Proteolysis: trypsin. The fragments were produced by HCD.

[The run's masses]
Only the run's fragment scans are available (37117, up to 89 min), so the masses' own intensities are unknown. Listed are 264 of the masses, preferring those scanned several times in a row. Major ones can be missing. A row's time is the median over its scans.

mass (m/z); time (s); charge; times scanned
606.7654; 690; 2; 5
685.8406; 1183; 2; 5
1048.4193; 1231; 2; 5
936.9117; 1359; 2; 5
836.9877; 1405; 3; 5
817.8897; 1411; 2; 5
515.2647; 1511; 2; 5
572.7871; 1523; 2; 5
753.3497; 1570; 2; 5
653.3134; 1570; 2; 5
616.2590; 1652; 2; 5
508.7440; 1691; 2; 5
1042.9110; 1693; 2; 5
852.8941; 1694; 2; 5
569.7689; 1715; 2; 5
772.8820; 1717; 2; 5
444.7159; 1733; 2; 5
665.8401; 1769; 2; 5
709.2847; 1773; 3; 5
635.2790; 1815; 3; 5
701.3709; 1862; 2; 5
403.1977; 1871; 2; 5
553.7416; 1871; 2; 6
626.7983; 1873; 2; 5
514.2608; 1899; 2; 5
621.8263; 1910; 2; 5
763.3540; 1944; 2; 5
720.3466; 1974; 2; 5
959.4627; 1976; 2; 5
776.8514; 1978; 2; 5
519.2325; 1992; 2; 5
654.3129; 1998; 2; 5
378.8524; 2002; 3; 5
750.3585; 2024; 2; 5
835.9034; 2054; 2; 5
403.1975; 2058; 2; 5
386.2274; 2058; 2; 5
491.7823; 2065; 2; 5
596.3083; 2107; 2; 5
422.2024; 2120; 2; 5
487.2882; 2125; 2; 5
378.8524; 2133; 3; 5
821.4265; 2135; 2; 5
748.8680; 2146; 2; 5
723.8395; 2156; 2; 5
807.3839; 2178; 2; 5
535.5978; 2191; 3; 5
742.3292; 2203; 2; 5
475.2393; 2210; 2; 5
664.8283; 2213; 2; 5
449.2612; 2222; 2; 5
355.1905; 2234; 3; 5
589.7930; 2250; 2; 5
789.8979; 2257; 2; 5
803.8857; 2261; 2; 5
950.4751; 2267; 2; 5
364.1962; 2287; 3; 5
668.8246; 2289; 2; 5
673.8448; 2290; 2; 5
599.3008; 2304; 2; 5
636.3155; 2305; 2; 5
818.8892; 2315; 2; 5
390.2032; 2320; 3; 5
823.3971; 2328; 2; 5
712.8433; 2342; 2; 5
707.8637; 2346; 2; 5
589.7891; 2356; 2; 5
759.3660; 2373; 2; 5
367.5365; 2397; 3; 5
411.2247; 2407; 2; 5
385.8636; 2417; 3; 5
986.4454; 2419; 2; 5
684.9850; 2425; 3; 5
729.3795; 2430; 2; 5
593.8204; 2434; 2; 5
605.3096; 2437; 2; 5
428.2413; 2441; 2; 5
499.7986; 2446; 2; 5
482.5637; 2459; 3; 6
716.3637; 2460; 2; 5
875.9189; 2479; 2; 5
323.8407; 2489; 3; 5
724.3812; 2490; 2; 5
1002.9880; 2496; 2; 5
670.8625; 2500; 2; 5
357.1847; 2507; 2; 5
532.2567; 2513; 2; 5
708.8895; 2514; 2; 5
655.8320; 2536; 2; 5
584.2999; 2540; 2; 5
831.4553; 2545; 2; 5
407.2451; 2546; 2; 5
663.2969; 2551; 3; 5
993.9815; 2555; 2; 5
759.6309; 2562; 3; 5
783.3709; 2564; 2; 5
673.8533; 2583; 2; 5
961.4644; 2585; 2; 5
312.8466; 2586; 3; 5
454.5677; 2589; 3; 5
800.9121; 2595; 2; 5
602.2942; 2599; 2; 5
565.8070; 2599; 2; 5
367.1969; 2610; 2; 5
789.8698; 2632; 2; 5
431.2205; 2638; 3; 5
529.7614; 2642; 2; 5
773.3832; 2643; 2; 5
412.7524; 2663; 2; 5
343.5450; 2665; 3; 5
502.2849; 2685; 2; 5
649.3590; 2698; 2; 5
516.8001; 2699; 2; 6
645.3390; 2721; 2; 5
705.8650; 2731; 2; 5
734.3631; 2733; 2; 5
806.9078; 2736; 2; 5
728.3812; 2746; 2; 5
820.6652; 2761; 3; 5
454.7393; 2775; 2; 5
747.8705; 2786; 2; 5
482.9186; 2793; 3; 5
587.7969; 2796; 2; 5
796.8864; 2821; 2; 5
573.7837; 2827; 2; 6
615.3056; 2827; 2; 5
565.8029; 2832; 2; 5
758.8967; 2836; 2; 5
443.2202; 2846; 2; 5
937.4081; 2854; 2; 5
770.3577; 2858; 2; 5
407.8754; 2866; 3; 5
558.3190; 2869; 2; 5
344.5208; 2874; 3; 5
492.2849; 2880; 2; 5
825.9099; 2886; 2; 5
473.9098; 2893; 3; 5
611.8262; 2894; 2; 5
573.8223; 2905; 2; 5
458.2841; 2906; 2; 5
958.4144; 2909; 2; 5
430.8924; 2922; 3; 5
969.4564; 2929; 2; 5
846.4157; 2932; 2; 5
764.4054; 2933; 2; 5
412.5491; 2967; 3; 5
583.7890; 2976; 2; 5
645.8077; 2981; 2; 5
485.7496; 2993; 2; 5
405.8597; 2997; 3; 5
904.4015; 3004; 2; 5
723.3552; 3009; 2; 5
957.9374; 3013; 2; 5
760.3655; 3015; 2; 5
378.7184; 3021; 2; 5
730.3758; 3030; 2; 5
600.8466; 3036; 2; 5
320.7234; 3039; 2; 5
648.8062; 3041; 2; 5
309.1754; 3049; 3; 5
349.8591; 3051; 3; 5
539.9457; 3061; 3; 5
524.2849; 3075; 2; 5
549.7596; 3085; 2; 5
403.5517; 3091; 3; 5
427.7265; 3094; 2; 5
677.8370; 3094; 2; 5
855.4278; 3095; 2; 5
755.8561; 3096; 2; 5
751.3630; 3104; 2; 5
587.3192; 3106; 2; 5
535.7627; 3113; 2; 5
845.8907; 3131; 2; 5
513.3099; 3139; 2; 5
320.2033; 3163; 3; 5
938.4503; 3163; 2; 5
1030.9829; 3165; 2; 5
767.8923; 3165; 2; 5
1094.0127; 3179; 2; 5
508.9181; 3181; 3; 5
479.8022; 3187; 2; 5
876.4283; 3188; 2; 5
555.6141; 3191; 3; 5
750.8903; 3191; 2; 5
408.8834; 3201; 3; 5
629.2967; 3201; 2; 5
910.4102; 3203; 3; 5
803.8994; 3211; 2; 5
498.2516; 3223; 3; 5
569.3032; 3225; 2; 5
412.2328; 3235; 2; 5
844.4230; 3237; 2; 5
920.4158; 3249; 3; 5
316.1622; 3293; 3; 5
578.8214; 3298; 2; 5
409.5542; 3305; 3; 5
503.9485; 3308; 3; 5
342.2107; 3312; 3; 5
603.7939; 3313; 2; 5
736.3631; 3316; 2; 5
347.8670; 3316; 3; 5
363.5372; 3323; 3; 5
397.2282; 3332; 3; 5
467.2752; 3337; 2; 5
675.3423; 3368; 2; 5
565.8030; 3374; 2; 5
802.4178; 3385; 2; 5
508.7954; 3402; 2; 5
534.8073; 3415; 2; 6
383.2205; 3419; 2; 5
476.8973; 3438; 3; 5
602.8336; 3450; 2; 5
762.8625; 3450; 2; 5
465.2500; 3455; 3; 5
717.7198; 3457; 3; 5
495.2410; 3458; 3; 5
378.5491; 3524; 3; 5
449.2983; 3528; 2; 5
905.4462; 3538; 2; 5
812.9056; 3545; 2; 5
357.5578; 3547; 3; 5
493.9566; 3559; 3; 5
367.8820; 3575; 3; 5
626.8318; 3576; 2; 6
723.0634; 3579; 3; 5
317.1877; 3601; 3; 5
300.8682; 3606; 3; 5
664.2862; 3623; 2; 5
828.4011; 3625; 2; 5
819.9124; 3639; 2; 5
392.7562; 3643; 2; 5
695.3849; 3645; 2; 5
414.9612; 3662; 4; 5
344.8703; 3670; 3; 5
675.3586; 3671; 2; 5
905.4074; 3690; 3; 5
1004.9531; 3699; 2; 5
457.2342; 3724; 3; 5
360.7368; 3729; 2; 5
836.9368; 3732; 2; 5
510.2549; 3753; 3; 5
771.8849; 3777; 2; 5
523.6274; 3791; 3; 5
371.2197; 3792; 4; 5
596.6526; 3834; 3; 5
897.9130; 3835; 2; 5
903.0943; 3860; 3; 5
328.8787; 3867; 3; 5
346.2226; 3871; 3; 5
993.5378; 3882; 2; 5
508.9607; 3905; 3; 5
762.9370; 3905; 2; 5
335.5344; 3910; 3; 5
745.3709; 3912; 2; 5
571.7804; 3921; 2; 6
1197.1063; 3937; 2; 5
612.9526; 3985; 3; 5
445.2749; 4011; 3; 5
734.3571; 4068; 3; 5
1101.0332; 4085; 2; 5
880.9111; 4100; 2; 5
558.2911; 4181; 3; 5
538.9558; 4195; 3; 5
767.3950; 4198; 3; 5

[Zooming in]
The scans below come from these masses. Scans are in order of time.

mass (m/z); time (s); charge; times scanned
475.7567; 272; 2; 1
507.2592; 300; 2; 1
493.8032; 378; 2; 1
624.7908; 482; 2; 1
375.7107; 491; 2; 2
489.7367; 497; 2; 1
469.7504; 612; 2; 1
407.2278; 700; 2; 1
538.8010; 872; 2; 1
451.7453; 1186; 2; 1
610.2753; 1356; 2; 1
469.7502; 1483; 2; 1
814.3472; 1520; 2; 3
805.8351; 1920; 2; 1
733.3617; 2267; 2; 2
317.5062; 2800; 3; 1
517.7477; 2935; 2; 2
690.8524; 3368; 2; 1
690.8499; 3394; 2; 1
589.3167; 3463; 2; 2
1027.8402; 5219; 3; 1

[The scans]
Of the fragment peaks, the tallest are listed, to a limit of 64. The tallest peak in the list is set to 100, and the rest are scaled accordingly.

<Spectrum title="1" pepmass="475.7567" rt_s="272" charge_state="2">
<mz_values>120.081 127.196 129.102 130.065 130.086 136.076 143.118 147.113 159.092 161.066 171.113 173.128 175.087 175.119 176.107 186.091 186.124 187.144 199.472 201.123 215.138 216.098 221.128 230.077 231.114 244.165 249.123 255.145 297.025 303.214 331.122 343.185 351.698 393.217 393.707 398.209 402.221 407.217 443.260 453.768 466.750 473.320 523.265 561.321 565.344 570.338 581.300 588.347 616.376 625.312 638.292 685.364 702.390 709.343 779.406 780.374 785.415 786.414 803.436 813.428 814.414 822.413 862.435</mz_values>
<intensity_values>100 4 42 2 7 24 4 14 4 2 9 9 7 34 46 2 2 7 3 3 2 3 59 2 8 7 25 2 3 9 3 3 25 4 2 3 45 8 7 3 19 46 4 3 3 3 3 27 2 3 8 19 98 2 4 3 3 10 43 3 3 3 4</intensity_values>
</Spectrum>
Candidates, best first:
#1 FTNDGLKR [99%]
Matched peaks:
F immonium	120.081
int(GL-CO)	143.118
int(GL)	171.113
y_1+	175.119
int(TN)	216.098
a_2+	221.128
int(ND)	230.077
b_2-H2O+	231.114
b_2+	249.123
y_2+	303.214
int(TND)	331.122
y_6-NH3++	343.185
y_6++	351.698
y_7-H2O++	393.217
y_7-NH3++	393.707
y_7++	402.221
prec-H2O++	466.750
y_4+	473.320
y_5-H2O+	570.338
y_5+	588.347
y_6-NH3+	685.364
y_6+	702.390
y_7-NH3+	786.414
y_7+	803.436

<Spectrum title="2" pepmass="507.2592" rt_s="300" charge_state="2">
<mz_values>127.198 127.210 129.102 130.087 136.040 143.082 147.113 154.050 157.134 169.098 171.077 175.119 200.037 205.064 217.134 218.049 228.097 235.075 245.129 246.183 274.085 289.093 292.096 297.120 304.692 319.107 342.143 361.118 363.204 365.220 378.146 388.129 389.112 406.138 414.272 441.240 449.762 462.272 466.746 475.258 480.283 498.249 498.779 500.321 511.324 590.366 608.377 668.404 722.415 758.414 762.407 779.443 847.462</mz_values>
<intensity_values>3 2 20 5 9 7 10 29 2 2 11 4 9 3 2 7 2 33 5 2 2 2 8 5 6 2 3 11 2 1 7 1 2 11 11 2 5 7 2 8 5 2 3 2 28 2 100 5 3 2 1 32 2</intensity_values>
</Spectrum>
Candidates, best first:
#1 SM(ox)GNPPPAVK [99%]
Matched peaks:
y_1-H2O+	129.102
y_1-NH3+	130.087
y_1+	147.113
int(PA)	169.098
b_2-CH4SO+	171.077
int(M(ox)G)	205.064
b_3-CH4SO+	228.097
b_2+	235.075
y_2+	246.183
b_3-H2O+	274.085
b_3+	292.096
y_6++	304.692
int(M(ox)GN)	319.107
b_4-CH4SO+	342.143
int(PPPA)	363.204
int(PPAV)	365.220
a_4+	378.146
b_4-H2O+	388.129
b_4-NH3+	389.112
b_4+	406.138
y_4+	414.272
int(PPPAV)	462.272
prec-CH4SO++	475.258
prec-H2O++	498.249
y_5+	511.324
y_6+	608.377
y_7+	722.415
y_8-NH3+	762.407
y_8+	779.443

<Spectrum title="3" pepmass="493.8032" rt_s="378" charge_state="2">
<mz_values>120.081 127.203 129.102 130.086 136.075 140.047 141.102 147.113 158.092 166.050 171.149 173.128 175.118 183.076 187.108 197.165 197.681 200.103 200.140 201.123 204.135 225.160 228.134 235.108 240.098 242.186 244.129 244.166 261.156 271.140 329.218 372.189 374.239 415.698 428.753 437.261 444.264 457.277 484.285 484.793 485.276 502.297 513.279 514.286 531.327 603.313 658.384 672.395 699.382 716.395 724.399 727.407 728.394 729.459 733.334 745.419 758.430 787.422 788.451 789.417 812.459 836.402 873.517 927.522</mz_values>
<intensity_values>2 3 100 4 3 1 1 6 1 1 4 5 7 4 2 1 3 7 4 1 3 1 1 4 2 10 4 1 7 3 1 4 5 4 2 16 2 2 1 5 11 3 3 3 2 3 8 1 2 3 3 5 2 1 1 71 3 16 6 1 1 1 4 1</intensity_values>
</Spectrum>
Candidates, best first:
#1 LKSGVQIGGK [99%]
Matched peaks:
y_1-H2O+	129.102
y_1-NH3+	130.086
y_1+	147.113
y_2-NH3+	187.108
int(VQ-CO)	200.140
y_2+	204.135
b_2-NH3+	225.160
int(VQ)	228.134
b_2+	242.186
y_3-NH3+	244.129
y_3+	261.156
b_3+	329.218
int(SGVQ)	372.189
y_4+	374.239
y_9-NH3++	428.753
y_9++	437.261
prec-H2O++	484.793
y_5-NH3+	485.276
y_5+	502.297
y_7+	658.384
y_8-H2O+	727.407
y_8-NH3+	728.394
y_8+	745.419
y_9+	873.517

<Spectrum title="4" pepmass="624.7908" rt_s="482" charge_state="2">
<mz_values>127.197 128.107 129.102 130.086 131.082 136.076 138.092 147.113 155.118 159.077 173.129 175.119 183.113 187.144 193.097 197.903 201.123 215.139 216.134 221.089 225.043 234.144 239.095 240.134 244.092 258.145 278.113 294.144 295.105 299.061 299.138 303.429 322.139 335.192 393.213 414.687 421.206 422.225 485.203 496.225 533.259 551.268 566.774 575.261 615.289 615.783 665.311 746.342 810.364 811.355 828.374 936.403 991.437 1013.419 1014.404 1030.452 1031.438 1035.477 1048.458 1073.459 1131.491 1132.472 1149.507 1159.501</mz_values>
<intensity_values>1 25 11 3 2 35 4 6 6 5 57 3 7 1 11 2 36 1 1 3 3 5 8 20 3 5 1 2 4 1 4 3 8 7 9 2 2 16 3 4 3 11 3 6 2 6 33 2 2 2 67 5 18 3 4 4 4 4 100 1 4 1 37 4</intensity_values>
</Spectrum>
Candidates, best first:
#1 VTGYYNESTSK [99%]
Matched peaks:
y_1-H2O+	129.102
y_1-NH3+	130.086
int(TG-CO)	131.082
Y immonium	136.076
y_1+	147.113
int(TG)	159.077
a_2+	173.129
b_2-H2O+	183.113
b_2+	201.123
y_2-H2O+	216.134
y_2+	234.144
b_3-H2O+	240.134
int(NE)	244.092
b_3+	258.145
int(YN)	278.113
int(TGY)	322.139
y_3+	335.192
a_4+	393.213
y_7++	414.687
b_4+	421.206
y_4+	422.225
int(TGYY)	485.203
y_8++	496.225
y_5-H2O+	533.259
y_5+	551.268
y_10++	575.261
prec-H2O++	615.783
y_6+	665.311
y_7-H2O+	810.364
y_7-NH3+	811.355
y_7+	828.374
y_8+	991.437
y_9-H2O+	1030.452
y_9-NH3+	1031.438
y_9+	1048.458
y_10-H2O+	1131.491
y_10-NH3+	1132.472
y_10+	1149.507

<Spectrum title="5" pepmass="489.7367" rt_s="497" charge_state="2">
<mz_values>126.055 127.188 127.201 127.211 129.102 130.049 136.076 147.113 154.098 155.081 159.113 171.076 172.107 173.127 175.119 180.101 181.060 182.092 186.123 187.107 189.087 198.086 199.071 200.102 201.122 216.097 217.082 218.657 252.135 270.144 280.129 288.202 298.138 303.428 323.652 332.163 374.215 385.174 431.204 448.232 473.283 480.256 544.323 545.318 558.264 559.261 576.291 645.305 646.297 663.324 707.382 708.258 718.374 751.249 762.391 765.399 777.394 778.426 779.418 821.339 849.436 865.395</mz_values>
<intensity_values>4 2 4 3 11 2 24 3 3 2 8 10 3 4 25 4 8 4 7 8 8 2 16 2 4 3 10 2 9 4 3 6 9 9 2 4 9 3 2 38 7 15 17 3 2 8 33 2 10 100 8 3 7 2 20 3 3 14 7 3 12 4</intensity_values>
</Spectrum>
Candidates, best first:
#1 ESVSQC(cam)IR [99%]
Matched peaks:
int(SV-CO)	159.113
y_1+	175.119
int(SV)	187.107
a_2+	189.087
int(SQ-H2O)	198.086
b_2-H2O+	199.071
int(SQ)	216.097
b_2+	217.082
y_2+	288.202
b_3-H2O+	298.138
y_5-NH3++	323.652
y_5++	332.163
b_4-H2O+	385.174
y_3-NH3+	431.204
y_3+	448.232
y_4-NH3+	559.261
y_4+	576.291
y_5-NH3+	646.297
y_5+	663.324
y_6+	762.391

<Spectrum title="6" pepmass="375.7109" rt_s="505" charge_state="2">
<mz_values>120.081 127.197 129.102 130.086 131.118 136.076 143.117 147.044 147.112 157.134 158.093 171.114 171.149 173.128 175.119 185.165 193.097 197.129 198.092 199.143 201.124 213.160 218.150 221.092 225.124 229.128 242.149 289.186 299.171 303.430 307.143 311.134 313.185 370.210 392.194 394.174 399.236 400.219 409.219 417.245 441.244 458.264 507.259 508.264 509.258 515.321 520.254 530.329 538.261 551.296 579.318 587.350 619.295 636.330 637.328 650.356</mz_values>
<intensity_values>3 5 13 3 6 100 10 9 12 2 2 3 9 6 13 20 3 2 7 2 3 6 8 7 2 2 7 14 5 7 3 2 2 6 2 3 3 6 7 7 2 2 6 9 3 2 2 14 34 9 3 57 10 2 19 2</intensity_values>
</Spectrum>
Candidates, best first:
#1 YGLQAAK [98%]
Matched peaks:
y_1-H2O+	129.102
y_1-NH3+	130.086
Y immonium	136.076
int(GL-CO)	143.117
y_1+	147.112
int(GL)	171.114
a_2+	193.097
y_2-NH3+	201.124
y_2+	218.150
b_2+	221.092
int(LQ)	242.149
y_3+	289.186
int(GLQ)	299.171
int(LQA)	313.185
int(GLQA)	370.210
y_4-H2O+	399.236
y_4-NH3+	400.219
y_4+	417.245
y_5+	530.329
y_6+	587.350

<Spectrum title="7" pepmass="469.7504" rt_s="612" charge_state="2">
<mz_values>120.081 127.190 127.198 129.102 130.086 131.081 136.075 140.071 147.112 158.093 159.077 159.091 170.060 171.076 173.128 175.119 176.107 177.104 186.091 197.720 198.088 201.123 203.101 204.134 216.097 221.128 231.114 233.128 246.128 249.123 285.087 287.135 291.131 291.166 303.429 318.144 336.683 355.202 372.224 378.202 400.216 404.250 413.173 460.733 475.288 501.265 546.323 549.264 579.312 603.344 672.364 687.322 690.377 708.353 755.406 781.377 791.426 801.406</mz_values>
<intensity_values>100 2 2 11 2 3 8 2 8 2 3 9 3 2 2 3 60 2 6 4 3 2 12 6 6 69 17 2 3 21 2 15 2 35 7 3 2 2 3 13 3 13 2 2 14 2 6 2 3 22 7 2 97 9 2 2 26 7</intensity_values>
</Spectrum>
Candidates, best first:
#1 FTSGAAISGK [99%]
Matched peaks:
F immonium	120.081
y_1-H2O+	129.102
y_1-NH3+	130.086
y_1+	147.112
int(IS-CO)	173.128
int(SGA-H2O)	198.088
int(IS)	201.123
y_2+	204.134
int(SGA)	216.097
a_2+	221.128
b_2-H2O+	231.114
b_2+	249.123
int(SGAA)	287.135
y_3+	291.166
b_3-H2O+	318.144
y_8-H2O++	336.683
y_4+	404.250
y_5+	475.288
y_6+	546.323
y_7+	603.344
y_8-H2O+	672.364
y_8+	690.377
y_9+	791.426

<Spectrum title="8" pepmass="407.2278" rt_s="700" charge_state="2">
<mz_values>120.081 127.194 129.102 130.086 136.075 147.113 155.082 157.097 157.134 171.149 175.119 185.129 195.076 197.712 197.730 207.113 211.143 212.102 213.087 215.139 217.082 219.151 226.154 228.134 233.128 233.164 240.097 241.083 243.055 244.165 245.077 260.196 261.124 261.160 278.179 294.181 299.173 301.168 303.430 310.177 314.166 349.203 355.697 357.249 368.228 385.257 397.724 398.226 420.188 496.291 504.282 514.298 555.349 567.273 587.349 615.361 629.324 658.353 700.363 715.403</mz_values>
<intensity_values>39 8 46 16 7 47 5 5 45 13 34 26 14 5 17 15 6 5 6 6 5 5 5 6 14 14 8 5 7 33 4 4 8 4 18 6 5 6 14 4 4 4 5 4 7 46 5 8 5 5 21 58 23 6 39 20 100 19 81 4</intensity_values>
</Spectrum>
Candidates, best first: no confident match

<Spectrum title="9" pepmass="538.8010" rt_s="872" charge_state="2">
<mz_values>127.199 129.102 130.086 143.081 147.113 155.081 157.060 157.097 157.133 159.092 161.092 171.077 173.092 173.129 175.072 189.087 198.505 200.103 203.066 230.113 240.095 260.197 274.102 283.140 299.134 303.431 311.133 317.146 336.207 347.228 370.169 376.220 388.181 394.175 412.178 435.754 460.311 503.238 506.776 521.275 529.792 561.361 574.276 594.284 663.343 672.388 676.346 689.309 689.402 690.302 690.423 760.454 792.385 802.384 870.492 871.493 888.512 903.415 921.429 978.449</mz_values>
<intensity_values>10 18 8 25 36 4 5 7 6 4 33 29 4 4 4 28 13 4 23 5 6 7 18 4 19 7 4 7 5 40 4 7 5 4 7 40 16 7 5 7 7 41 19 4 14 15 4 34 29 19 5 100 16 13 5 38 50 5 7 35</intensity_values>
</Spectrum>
Candidates, best first:
#1 STQAQTLSLK [99%]
Matched peaks:
y_1-H2O+	129.102
y_1-NH3+	130.086
y_1+	147.113
a_2+	161.092
b_2-H2O+	171.077
b_2+	189.087
int(QA)	200.103
int(TQ)	230.113
y_2+	260.197
b_3-H2O+	299.134
b_3+	317.146
y_6-H2O++	336.207
y_3+	347.228
b_4-H2O+	370.169
b_4+	388.181
y_8-H2O++	435.754
y_4+	460.311
prec-H2O++	529.792
y_5+	561.361
y_6-NH3+	672.388
y_7+	760.454
y_8-NH3+	871.493
y_8+	888.512

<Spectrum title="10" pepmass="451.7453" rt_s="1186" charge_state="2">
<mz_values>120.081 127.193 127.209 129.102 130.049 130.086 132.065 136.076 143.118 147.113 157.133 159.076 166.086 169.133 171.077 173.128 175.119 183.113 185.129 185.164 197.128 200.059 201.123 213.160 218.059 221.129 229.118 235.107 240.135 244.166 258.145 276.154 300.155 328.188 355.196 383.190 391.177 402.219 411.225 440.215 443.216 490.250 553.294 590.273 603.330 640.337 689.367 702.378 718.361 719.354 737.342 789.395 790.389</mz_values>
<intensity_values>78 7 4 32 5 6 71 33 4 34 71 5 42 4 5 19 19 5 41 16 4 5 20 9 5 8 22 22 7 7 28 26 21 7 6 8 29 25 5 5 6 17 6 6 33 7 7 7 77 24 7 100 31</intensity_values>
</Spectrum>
Candidates, best first:
#1 IADLVDEK [99%]
Matched peaks:
y_1-H2O+	129.102
y_1-NH3+	130.086
y_1+	147.113
a_2+	157.133
b_2+	185.129
int(LV-CO)	185.164
int(DL-CO)	201.123
int(LV)	213.160
int(DL)	229.118
y_2-H2O+	258.145
y_2+	276.154
b_3+	300.155
int(DLV)	328.188
y_3+	391.177
int(DLVD)	443.216
y_4+	490.250
y_5+	603.330
y_6+	718.361
y_7+	789.395

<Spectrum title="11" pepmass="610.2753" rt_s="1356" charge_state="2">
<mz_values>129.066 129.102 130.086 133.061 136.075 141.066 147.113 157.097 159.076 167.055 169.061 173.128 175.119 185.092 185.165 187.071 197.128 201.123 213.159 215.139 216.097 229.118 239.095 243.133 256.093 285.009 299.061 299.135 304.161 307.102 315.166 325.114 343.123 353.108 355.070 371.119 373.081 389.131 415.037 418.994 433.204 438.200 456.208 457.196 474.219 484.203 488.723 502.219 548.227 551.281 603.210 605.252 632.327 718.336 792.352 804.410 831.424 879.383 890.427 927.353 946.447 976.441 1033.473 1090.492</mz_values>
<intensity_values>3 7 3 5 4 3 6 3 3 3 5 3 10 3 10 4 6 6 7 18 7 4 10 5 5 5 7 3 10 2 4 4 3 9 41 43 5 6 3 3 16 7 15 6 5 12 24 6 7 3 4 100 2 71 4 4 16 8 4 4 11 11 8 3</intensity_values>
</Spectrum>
Candidates, best first:
#1 EGSDLLGDEER [99%]
Matched peaks:
a_2+	159.076
b_2-H2O+	169.061
y_1+	175.119
b_2+	187.071
int(DL-CO)	201.123
int(DL)	229.118
b_3-H2O+	256.093
y_2+	304.161
b_4-H2O+	371.119
b_4+	389.131
y_3+	433.204
a_5+	474.219
b_5-H2O+	484.203
b_5+	502.219
y_4+	548.227
y_5+	605.252
y_6+	718.336
y_7+	831.424
y_8+	946.447
y_9+	1033.473
y_10+	1090.492

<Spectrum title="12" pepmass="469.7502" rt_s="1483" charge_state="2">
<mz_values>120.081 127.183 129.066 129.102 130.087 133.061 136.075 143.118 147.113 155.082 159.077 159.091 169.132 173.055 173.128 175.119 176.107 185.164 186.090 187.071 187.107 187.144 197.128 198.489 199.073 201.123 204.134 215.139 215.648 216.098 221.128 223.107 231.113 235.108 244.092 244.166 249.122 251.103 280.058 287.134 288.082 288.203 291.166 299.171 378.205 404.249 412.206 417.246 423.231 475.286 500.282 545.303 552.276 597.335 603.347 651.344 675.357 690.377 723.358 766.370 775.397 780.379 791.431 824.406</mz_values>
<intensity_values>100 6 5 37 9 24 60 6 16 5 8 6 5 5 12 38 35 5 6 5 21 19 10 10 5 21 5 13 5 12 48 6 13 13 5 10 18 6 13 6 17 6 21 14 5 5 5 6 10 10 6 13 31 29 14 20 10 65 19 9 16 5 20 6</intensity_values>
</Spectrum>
Same precursor as scan 7, but 15 min later. Recurring here: that scan's y_1+, y_2+, y_3+, y_4+, y_5+, y_7+, y_8+ and y_9+.
Candidates, best first:
#1 FTSGAAISGK [99%]
Matched peaks:
F immonium	120.081
y_1-H2O+	129.102
y_1-NH3+	130.087
y_1+	147.113
y_2-NH3+	187.107
y_2+	204.134
int(SGA)	216.098
a_2+	221.128
b_2-H2O+	231.113
b_2+	249.122
int(SGAA)	287.134
y_3+	291.166
y_4+	404.249
y_5+	475.286
y_7+	603.347
y_8+	690.377
y_9+	791.431

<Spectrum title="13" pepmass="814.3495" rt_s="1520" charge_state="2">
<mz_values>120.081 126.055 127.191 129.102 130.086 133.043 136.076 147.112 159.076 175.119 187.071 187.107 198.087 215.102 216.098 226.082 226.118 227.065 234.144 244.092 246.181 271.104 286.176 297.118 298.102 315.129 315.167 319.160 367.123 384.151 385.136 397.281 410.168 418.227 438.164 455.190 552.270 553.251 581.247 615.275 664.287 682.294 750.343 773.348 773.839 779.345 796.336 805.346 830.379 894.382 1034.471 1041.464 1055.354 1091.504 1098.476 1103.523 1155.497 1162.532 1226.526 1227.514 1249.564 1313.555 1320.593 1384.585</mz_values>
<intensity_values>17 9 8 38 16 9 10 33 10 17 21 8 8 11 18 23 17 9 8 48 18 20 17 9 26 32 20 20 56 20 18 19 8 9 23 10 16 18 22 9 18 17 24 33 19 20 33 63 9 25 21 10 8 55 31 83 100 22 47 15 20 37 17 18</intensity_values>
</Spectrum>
Candidates, best first:
#1 QDASAGGFDEM(ox)QEVK [99%]
Matched peaks:
F immonium	120.081
y_1-H2O+	129.102
y_1-NH3+	130.086
y_1+	147.112
int(AS)	159.076
int(DA)	187.071
a_2+	216.098
b_2-H2O+	226.082
b_2-NH3+	227.065
b_2+	244.092
y_2+	246.181
b_3-H2O+	297.118
b_3-NH3+	298.102
b_3+	315.129
b_4-H2O+	384.151
b_4-NH3+	385.136
b_5-H2O+	455.190
prec-H2O++	805.346
y_7+	894.382
y_9-CH4SO+	1034.471
y_8+	1041.464
y_10-CH4SO+	1091.504
y_9+	1098.476
y_10+	1155.497
y_11-CH4SO+	1162.532
y_11+	1226.526
y_12-CH4SO+	1249.564
y_12+	1313.555
y_13+	1384.585

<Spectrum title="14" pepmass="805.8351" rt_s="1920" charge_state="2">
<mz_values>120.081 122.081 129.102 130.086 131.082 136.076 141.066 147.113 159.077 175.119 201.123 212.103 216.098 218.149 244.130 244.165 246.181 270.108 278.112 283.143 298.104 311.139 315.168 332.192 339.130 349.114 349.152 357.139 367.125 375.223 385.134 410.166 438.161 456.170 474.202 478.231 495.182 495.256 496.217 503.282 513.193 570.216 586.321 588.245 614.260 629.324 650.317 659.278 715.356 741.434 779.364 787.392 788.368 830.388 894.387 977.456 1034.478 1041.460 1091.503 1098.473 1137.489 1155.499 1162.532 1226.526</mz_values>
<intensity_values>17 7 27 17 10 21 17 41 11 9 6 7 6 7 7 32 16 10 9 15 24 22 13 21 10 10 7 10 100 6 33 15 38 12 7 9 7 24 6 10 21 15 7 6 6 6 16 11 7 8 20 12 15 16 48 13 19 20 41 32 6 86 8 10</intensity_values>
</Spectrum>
Against scan 13, the neutral mass is about 17.03 Da lighter. Recurring here: scan 13's y_1+, y_2+, y_7+, y_8+, y_9+, y_10+ and y_11+. Shifted by that mass: scan 13's b_3+ to 298.104.
Candidates, best first:
#1 (pyro)-QDASAGGFDEM(ox)QEVK [99%]
Matched peaks:
F immonium	120.081
y_1-H2O+	129.102
y_1-NH3+	130.086
int(AS-CO)	131.082
int(AS-H2O)	141.066
y_1+	147.113
int(AS)	159.077
int(SAG)	216.098
y_2+	246.181
a_3+	270.108
b_3+	298.104
a_4+	357.139
b_4-H2O+	367.125
y_3+	375.223
b_4+	385.134
b_5-H2O+	438.161
b_5+	456.170
b_6-H2O+	495.182
y_4+	503.282
b_6+	513.193
b_7+	570.216
y_5-CH4SO+	586.321
y_5+	650.317
y_6+	779.364
y_7-CH4SO+	830.388
y_7+	894.387
y_8-CH4SO+	977.456
y_9-CH4SO+	1034.478
y_8+	1041.460
y_10-CH4SO+	1091.503
y_9+	1098.473
y_10-H2O+	1137.489
y_10+	1155.499
y_11-CH4SO+	1162.532
y_11+	1226.526

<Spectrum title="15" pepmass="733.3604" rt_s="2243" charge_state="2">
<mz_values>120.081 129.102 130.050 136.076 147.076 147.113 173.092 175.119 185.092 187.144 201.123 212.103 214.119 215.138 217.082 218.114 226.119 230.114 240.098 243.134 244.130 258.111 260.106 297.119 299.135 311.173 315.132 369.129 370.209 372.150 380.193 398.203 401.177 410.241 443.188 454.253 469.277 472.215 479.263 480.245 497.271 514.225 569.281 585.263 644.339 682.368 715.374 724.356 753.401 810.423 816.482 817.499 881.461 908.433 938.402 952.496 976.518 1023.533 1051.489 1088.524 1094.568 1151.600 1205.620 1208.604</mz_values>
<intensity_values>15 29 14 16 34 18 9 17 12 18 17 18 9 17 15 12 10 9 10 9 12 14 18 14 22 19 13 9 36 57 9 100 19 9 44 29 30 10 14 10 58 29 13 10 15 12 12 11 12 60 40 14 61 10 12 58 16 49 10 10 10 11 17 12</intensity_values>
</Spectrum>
Candidates, best first:
#1 (ac)-AGSGGAAAAGALDHAAR [99%]
Matched peaks:
y_1+	175.119
int(AAA)	214.119
a_3+	230.114
b_3-H2O+	240.098
b_3+	258.111
b_4-H2O+	297.119
b_4+	315.132
b_5+	372.150
b_6+	443.188
y_4+	454.253
b_7+	514.225
y_5+	569.281
b_8+	585.263
y_6+	682.368
prec-H2O++	724.356
y_7+	753.401
y_8+	810.423
y_9+	881.461
y_10+	952.496
y_11+	1023.533
y_12+	1094.568
y_13+	1151.600
y_14+	1208.604

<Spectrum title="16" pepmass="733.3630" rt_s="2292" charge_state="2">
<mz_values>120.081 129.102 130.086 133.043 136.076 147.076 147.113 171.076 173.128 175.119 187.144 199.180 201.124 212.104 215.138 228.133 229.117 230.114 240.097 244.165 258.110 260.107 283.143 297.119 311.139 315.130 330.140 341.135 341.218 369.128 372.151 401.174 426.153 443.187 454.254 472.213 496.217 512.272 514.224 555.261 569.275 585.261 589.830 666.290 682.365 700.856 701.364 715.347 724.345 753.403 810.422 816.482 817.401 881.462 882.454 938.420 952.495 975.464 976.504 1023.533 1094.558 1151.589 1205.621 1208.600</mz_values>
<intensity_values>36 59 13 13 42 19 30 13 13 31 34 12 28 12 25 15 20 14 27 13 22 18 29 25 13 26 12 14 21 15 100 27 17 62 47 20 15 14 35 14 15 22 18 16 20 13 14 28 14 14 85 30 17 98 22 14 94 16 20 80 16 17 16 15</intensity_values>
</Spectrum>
The same precursor as scan 15. Recurring here: that scan's y_7+, y_8+, y_9+, y_10+, y_11+, y_12+, y_13+ and y_14+.
Candidates, best first:
#1 (ac)-AGSGGAAAAGALDHAAR [99%]
Matched peaks:
b_2+	171.076
y_1+	175.119
int(LD-CO)	201.124
int(LD)	229.117
a_3+	230.114
b_3-H2O+	240.097
b_3+	258.110
b_4-H2O+	297.119
b_4+	315.130
b_5+	372.151
b_6+	443.187
y_4+	454.254
b_7-H2O+	496.217
y_11++	512.272
b_7+	514.224
y_5+	569.275
b_8+	585.261
y_6+	682.365
prec-H2O++	724.345
y_7+	753.403
y_8+	810.422
y_9+	881.462
y_10+	952.495
y_11+	1023.533
y_12+	1094.558
y_13+	1151.589
y_14+	1208.600

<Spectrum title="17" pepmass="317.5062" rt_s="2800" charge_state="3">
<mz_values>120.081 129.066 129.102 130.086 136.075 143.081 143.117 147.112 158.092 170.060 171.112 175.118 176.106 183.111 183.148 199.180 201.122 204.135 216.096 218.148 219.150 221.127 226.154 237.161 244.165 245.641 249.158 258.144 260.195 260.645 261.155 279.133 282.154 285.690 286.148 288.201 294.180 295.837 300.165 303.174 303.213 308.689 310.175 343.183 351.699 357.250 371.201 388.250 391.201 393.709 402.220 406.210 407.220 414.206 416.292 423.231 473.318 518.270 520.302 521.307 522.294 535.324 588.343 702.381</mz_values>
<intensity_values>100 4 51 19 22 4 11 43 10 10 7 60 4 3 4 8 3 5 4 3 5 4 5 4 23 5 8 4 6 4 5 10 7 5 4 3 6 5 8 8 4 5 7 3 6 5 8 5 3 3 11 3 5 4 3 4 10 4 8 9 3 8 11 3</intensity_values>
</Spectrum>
Same neutral mass as scan 1, in a different charge state, but 42 min later. Shared peaks include scan 1's y_1+, y_2+, y_4+, y_5+, y_6+, y_6++ and y_7++.
Candidates, best first:
#1 FTNDGLKR [99%]
Matched peaks:
F immonium	120.081
y_1-NH3+	158.092
y_1+	175.118
a_2+	221.127
y_4++	237.161
y_2+	303.213
y_6-NH3++	343.183
y_6++	351.699
y_7-NH3++	393.709
y_7++	402.220
y_3+	416.292
y_4+	473.318
y_5+	588.343
y_6+	702.381

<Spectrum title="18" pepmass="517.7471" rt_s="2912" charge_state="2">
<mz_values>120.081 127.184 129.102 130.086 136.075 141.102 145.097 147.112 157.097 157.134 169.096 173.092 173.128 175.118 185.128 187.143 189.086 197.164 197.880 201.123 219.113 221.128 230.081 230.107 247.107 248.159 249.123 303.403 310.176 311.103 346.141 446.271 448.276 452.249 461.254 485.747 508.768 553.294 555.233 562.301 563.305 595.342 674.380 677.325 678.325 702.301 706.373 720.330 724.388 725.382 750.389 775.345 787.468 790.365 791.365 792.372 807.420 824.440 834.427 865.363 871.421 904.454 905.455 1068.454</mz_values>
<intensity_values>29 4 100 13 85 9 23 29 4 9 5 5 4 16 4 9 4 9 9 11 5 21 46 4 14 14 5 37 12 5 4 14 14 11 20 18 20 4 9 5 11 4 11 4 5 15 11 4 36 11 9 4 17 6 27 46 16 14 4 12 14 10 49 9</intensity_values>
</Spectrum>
Candidates, best first:
#1 YM(ox)EFSLTK [99%]
Matched peaks:
F immonium	120.081
y_1-H2O+	129.102
y_1-NH3+	130.086
Y immonium	136.075
y_1+	147.112
b_2-CH4SO+	247.107
y_2+	248.159
b_2+	311.103
y_4+	448.276
prec-CH4SO++	485.747
y_5+	595.342
y_6-H2O+	706.373
y_6+	724.388
y_7-CH4SO+	807.420
y_7+	871.421

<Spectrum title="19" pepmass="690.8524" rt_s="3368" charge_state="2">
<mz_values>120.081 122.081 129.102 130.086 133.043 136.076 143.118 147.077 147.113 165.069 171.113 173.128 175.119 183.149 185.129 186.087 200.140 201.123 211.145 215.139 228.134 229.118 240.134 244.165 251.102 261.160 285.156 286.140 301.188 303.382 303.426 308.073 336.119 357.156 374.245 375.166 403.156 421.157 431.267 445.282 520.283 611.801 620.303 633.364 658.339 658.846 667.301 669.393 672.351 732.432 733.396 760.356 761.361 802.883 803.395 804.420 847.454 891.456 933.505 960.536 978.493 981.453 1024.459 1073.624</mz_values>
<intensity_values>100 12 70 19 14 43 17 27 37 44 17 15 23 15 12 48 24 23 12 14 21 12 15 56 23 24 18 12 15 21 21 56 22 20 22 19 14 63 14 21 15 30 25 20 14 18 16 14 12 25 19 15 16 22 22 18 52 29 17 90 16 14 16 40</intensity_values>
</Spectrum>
Candidates, best first:
#1 M(ox)C(cam)ILDVNSTALK [90%]
Matched peaks:
y_1-H2O+	129.102
y_1-NH3+	130.086
C(cam) immonium	133.043
y_1+	147.113
b_2+	308.073
b_3+	421.157
y_6+	633.364
prec-CH4SO++	658.846
y_7+	732.432
y_8+	847.454
y_9+	960.536
y_10+	1073.624

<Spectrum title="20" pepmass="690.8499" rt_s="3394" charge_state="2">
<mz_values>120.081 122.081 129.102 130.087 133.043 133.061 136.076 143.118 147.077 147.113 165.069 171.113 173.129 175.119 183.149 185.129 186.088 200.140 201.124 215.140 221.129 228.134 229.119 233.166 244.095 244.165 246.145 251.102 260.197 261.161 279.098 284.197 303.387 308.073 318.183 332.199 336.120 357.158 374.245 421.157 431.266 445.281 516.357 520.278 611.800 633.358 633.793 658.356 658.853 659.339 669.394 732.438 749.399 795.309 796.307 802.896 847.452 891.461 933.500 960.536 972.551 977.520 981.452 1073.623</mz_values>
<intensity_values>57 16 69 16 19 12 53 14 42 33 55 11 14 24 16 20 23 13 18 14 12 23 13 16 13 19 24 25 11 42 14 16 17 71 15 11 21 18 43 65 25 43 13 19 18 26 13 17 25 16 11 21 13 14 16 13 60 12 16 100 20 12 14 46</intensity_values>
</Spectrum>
Same precursor as scan 19 and at about the same time. Shared peaks include scan 19's b_2+, b_3+, y_1+, y_6+, y_8+, y_9+ and y_10+.
Candidates, best first:
#1 M(ox)C(cam)ILDVNSTALK [99%]
Matched peaks:
y_1-H2O+	129.102
y_1-NH3+	130.087
C(cam) immonium	133.043
y_1+	147.113
y_2+	260.197
b_2+	308.073
b_3-CH4SO+	357.158
b_3+	421.157
y_6+	633.358
y_8+	847.452
y_9+	960.536
y_10+	1073.623

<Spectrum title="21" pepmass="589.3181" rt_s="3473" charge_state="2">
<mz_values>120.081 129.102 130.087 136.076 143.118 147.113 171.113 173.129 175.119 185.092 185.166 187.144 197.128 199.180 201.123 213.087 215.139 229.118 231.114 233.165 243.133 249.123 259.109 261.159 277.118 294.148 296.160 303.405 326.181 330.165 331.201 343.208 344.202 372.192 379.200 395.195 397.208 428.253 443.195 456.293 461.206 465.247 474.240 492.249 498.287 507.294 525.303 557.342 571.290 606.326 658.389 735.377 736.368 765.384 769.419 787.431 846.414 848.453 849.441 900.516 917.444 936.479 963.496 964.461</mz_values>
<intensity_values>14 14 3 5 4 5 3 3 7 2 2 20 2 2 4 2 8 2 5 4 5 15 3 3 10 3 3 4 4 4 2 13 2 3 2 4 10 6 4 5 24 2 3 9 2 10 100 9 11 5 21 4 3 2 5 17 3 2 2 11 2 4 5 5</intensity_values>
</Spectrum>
Candidates, best first:
#1 EFLETTLPAR selected as M+1 [90%]
Matched peaks:
F immonium	120.081
y_1+	175.119
a_2+	249.123
b_2-H2O+	259.109
b_2+	277.118
y_3-NH3+	326.181
y_3+	343.208
b_3-H2O+	372.192
y_4+	456.293
y_5+	557.342
y_6+	658.389
y_7-H2O+	769.419
y_7+	787.431
y_8+	900.516

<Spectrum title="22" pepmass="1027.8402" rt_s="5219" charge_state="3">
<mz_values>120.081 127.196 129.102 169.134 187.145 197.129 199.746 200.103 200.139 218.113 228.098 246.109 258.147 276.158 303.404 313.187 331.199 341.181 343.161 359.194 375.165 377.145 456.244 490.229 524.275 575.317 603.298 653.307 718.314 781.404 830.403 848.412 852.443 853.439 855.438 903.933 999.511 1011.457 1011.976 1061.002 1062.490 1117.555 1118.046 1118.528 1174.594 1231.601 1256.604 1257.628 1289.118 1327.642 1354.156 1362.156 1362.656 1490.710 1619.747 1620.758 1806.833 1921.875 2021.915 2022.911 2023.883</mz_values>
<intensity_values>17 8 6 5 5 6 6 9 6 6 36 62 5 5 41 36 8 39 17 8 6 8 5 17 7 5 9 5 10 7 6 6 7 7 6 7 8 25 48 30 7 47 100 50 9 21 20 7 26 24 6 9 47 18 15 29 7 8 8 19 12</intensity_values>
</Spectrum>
Candidates, best first:
#1 SGTIFDNILVTDSVEYAEQFAKETFEK [99%]
Matched peaks:
F immonium	120.081
y_1-H2O+	129.102
int(AK)	200.139
a_3+	218.113
b_3-H2O+	228.098
b_3+	246.109
y_2-H2O+	258.147
y_2+	276.158
a_4+	331.199
b_4-H2O+	341.181
int(DNI)	343.161
b_4+	359.194
int(FDN)	377.145
int(DNIL)	456.244
int(IFDN)	490.229
y_4+	524.275
y_5+	653.307
b_7-NH3+	718.314
y_6+	781.404
b_8-H2O+	830.403
b_8+	848.412
y_7+	852.443
y_8+	999.511
y_17++	1011.457
y_18++	1061.002
y_19++	1117.555
y_10+	1256.604
y_11+	1327.642
y_23++	1362.156
y_12+	1490.710
y_13+	1619.747
y_13+ iso1	1620.758
y_17+	2021.915

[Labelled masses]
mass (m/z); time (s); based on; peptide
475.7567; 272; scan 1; FTNDGLKR
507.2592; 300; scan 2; SM(ox)GNPPPAVK
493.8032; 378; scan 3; LKSGVQIGGK
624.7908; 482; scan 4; VTGYYNESTSK
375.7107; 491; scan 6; YGLQAAK
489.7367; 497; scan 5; ESVSQC(cam)IR
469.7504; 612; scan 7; FTSGAAISGK
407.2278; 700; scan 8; unknown
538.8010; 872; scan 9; STQAQTLSLK
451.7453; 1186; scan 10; IADLVDEK
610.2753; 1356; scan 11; EGSDLLGDEER
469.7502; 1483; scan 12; FTSGAAISGK
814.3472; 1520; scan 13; QDASAGGFDEM(ox)QEVK
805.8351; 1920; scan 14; (pyro)-QDASAGGFDEM(ox)QEVK
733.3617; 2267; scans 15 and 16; (ac)-AGSGGAAAAGALDHAAR
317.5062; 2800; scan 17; FTNDGLKR
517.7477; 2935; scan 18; YM(ox)EFSLTK
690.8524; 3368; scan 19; M(ox)C(cam)ILDVNSTALK
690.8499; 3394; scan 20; M(ox)C(cam)ILDVNSTALK
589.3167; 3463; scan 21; EFLETTLPAR selected as M+1
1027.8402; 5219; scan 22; SGTIFDNILVTDSVEYAEQFAKETFEK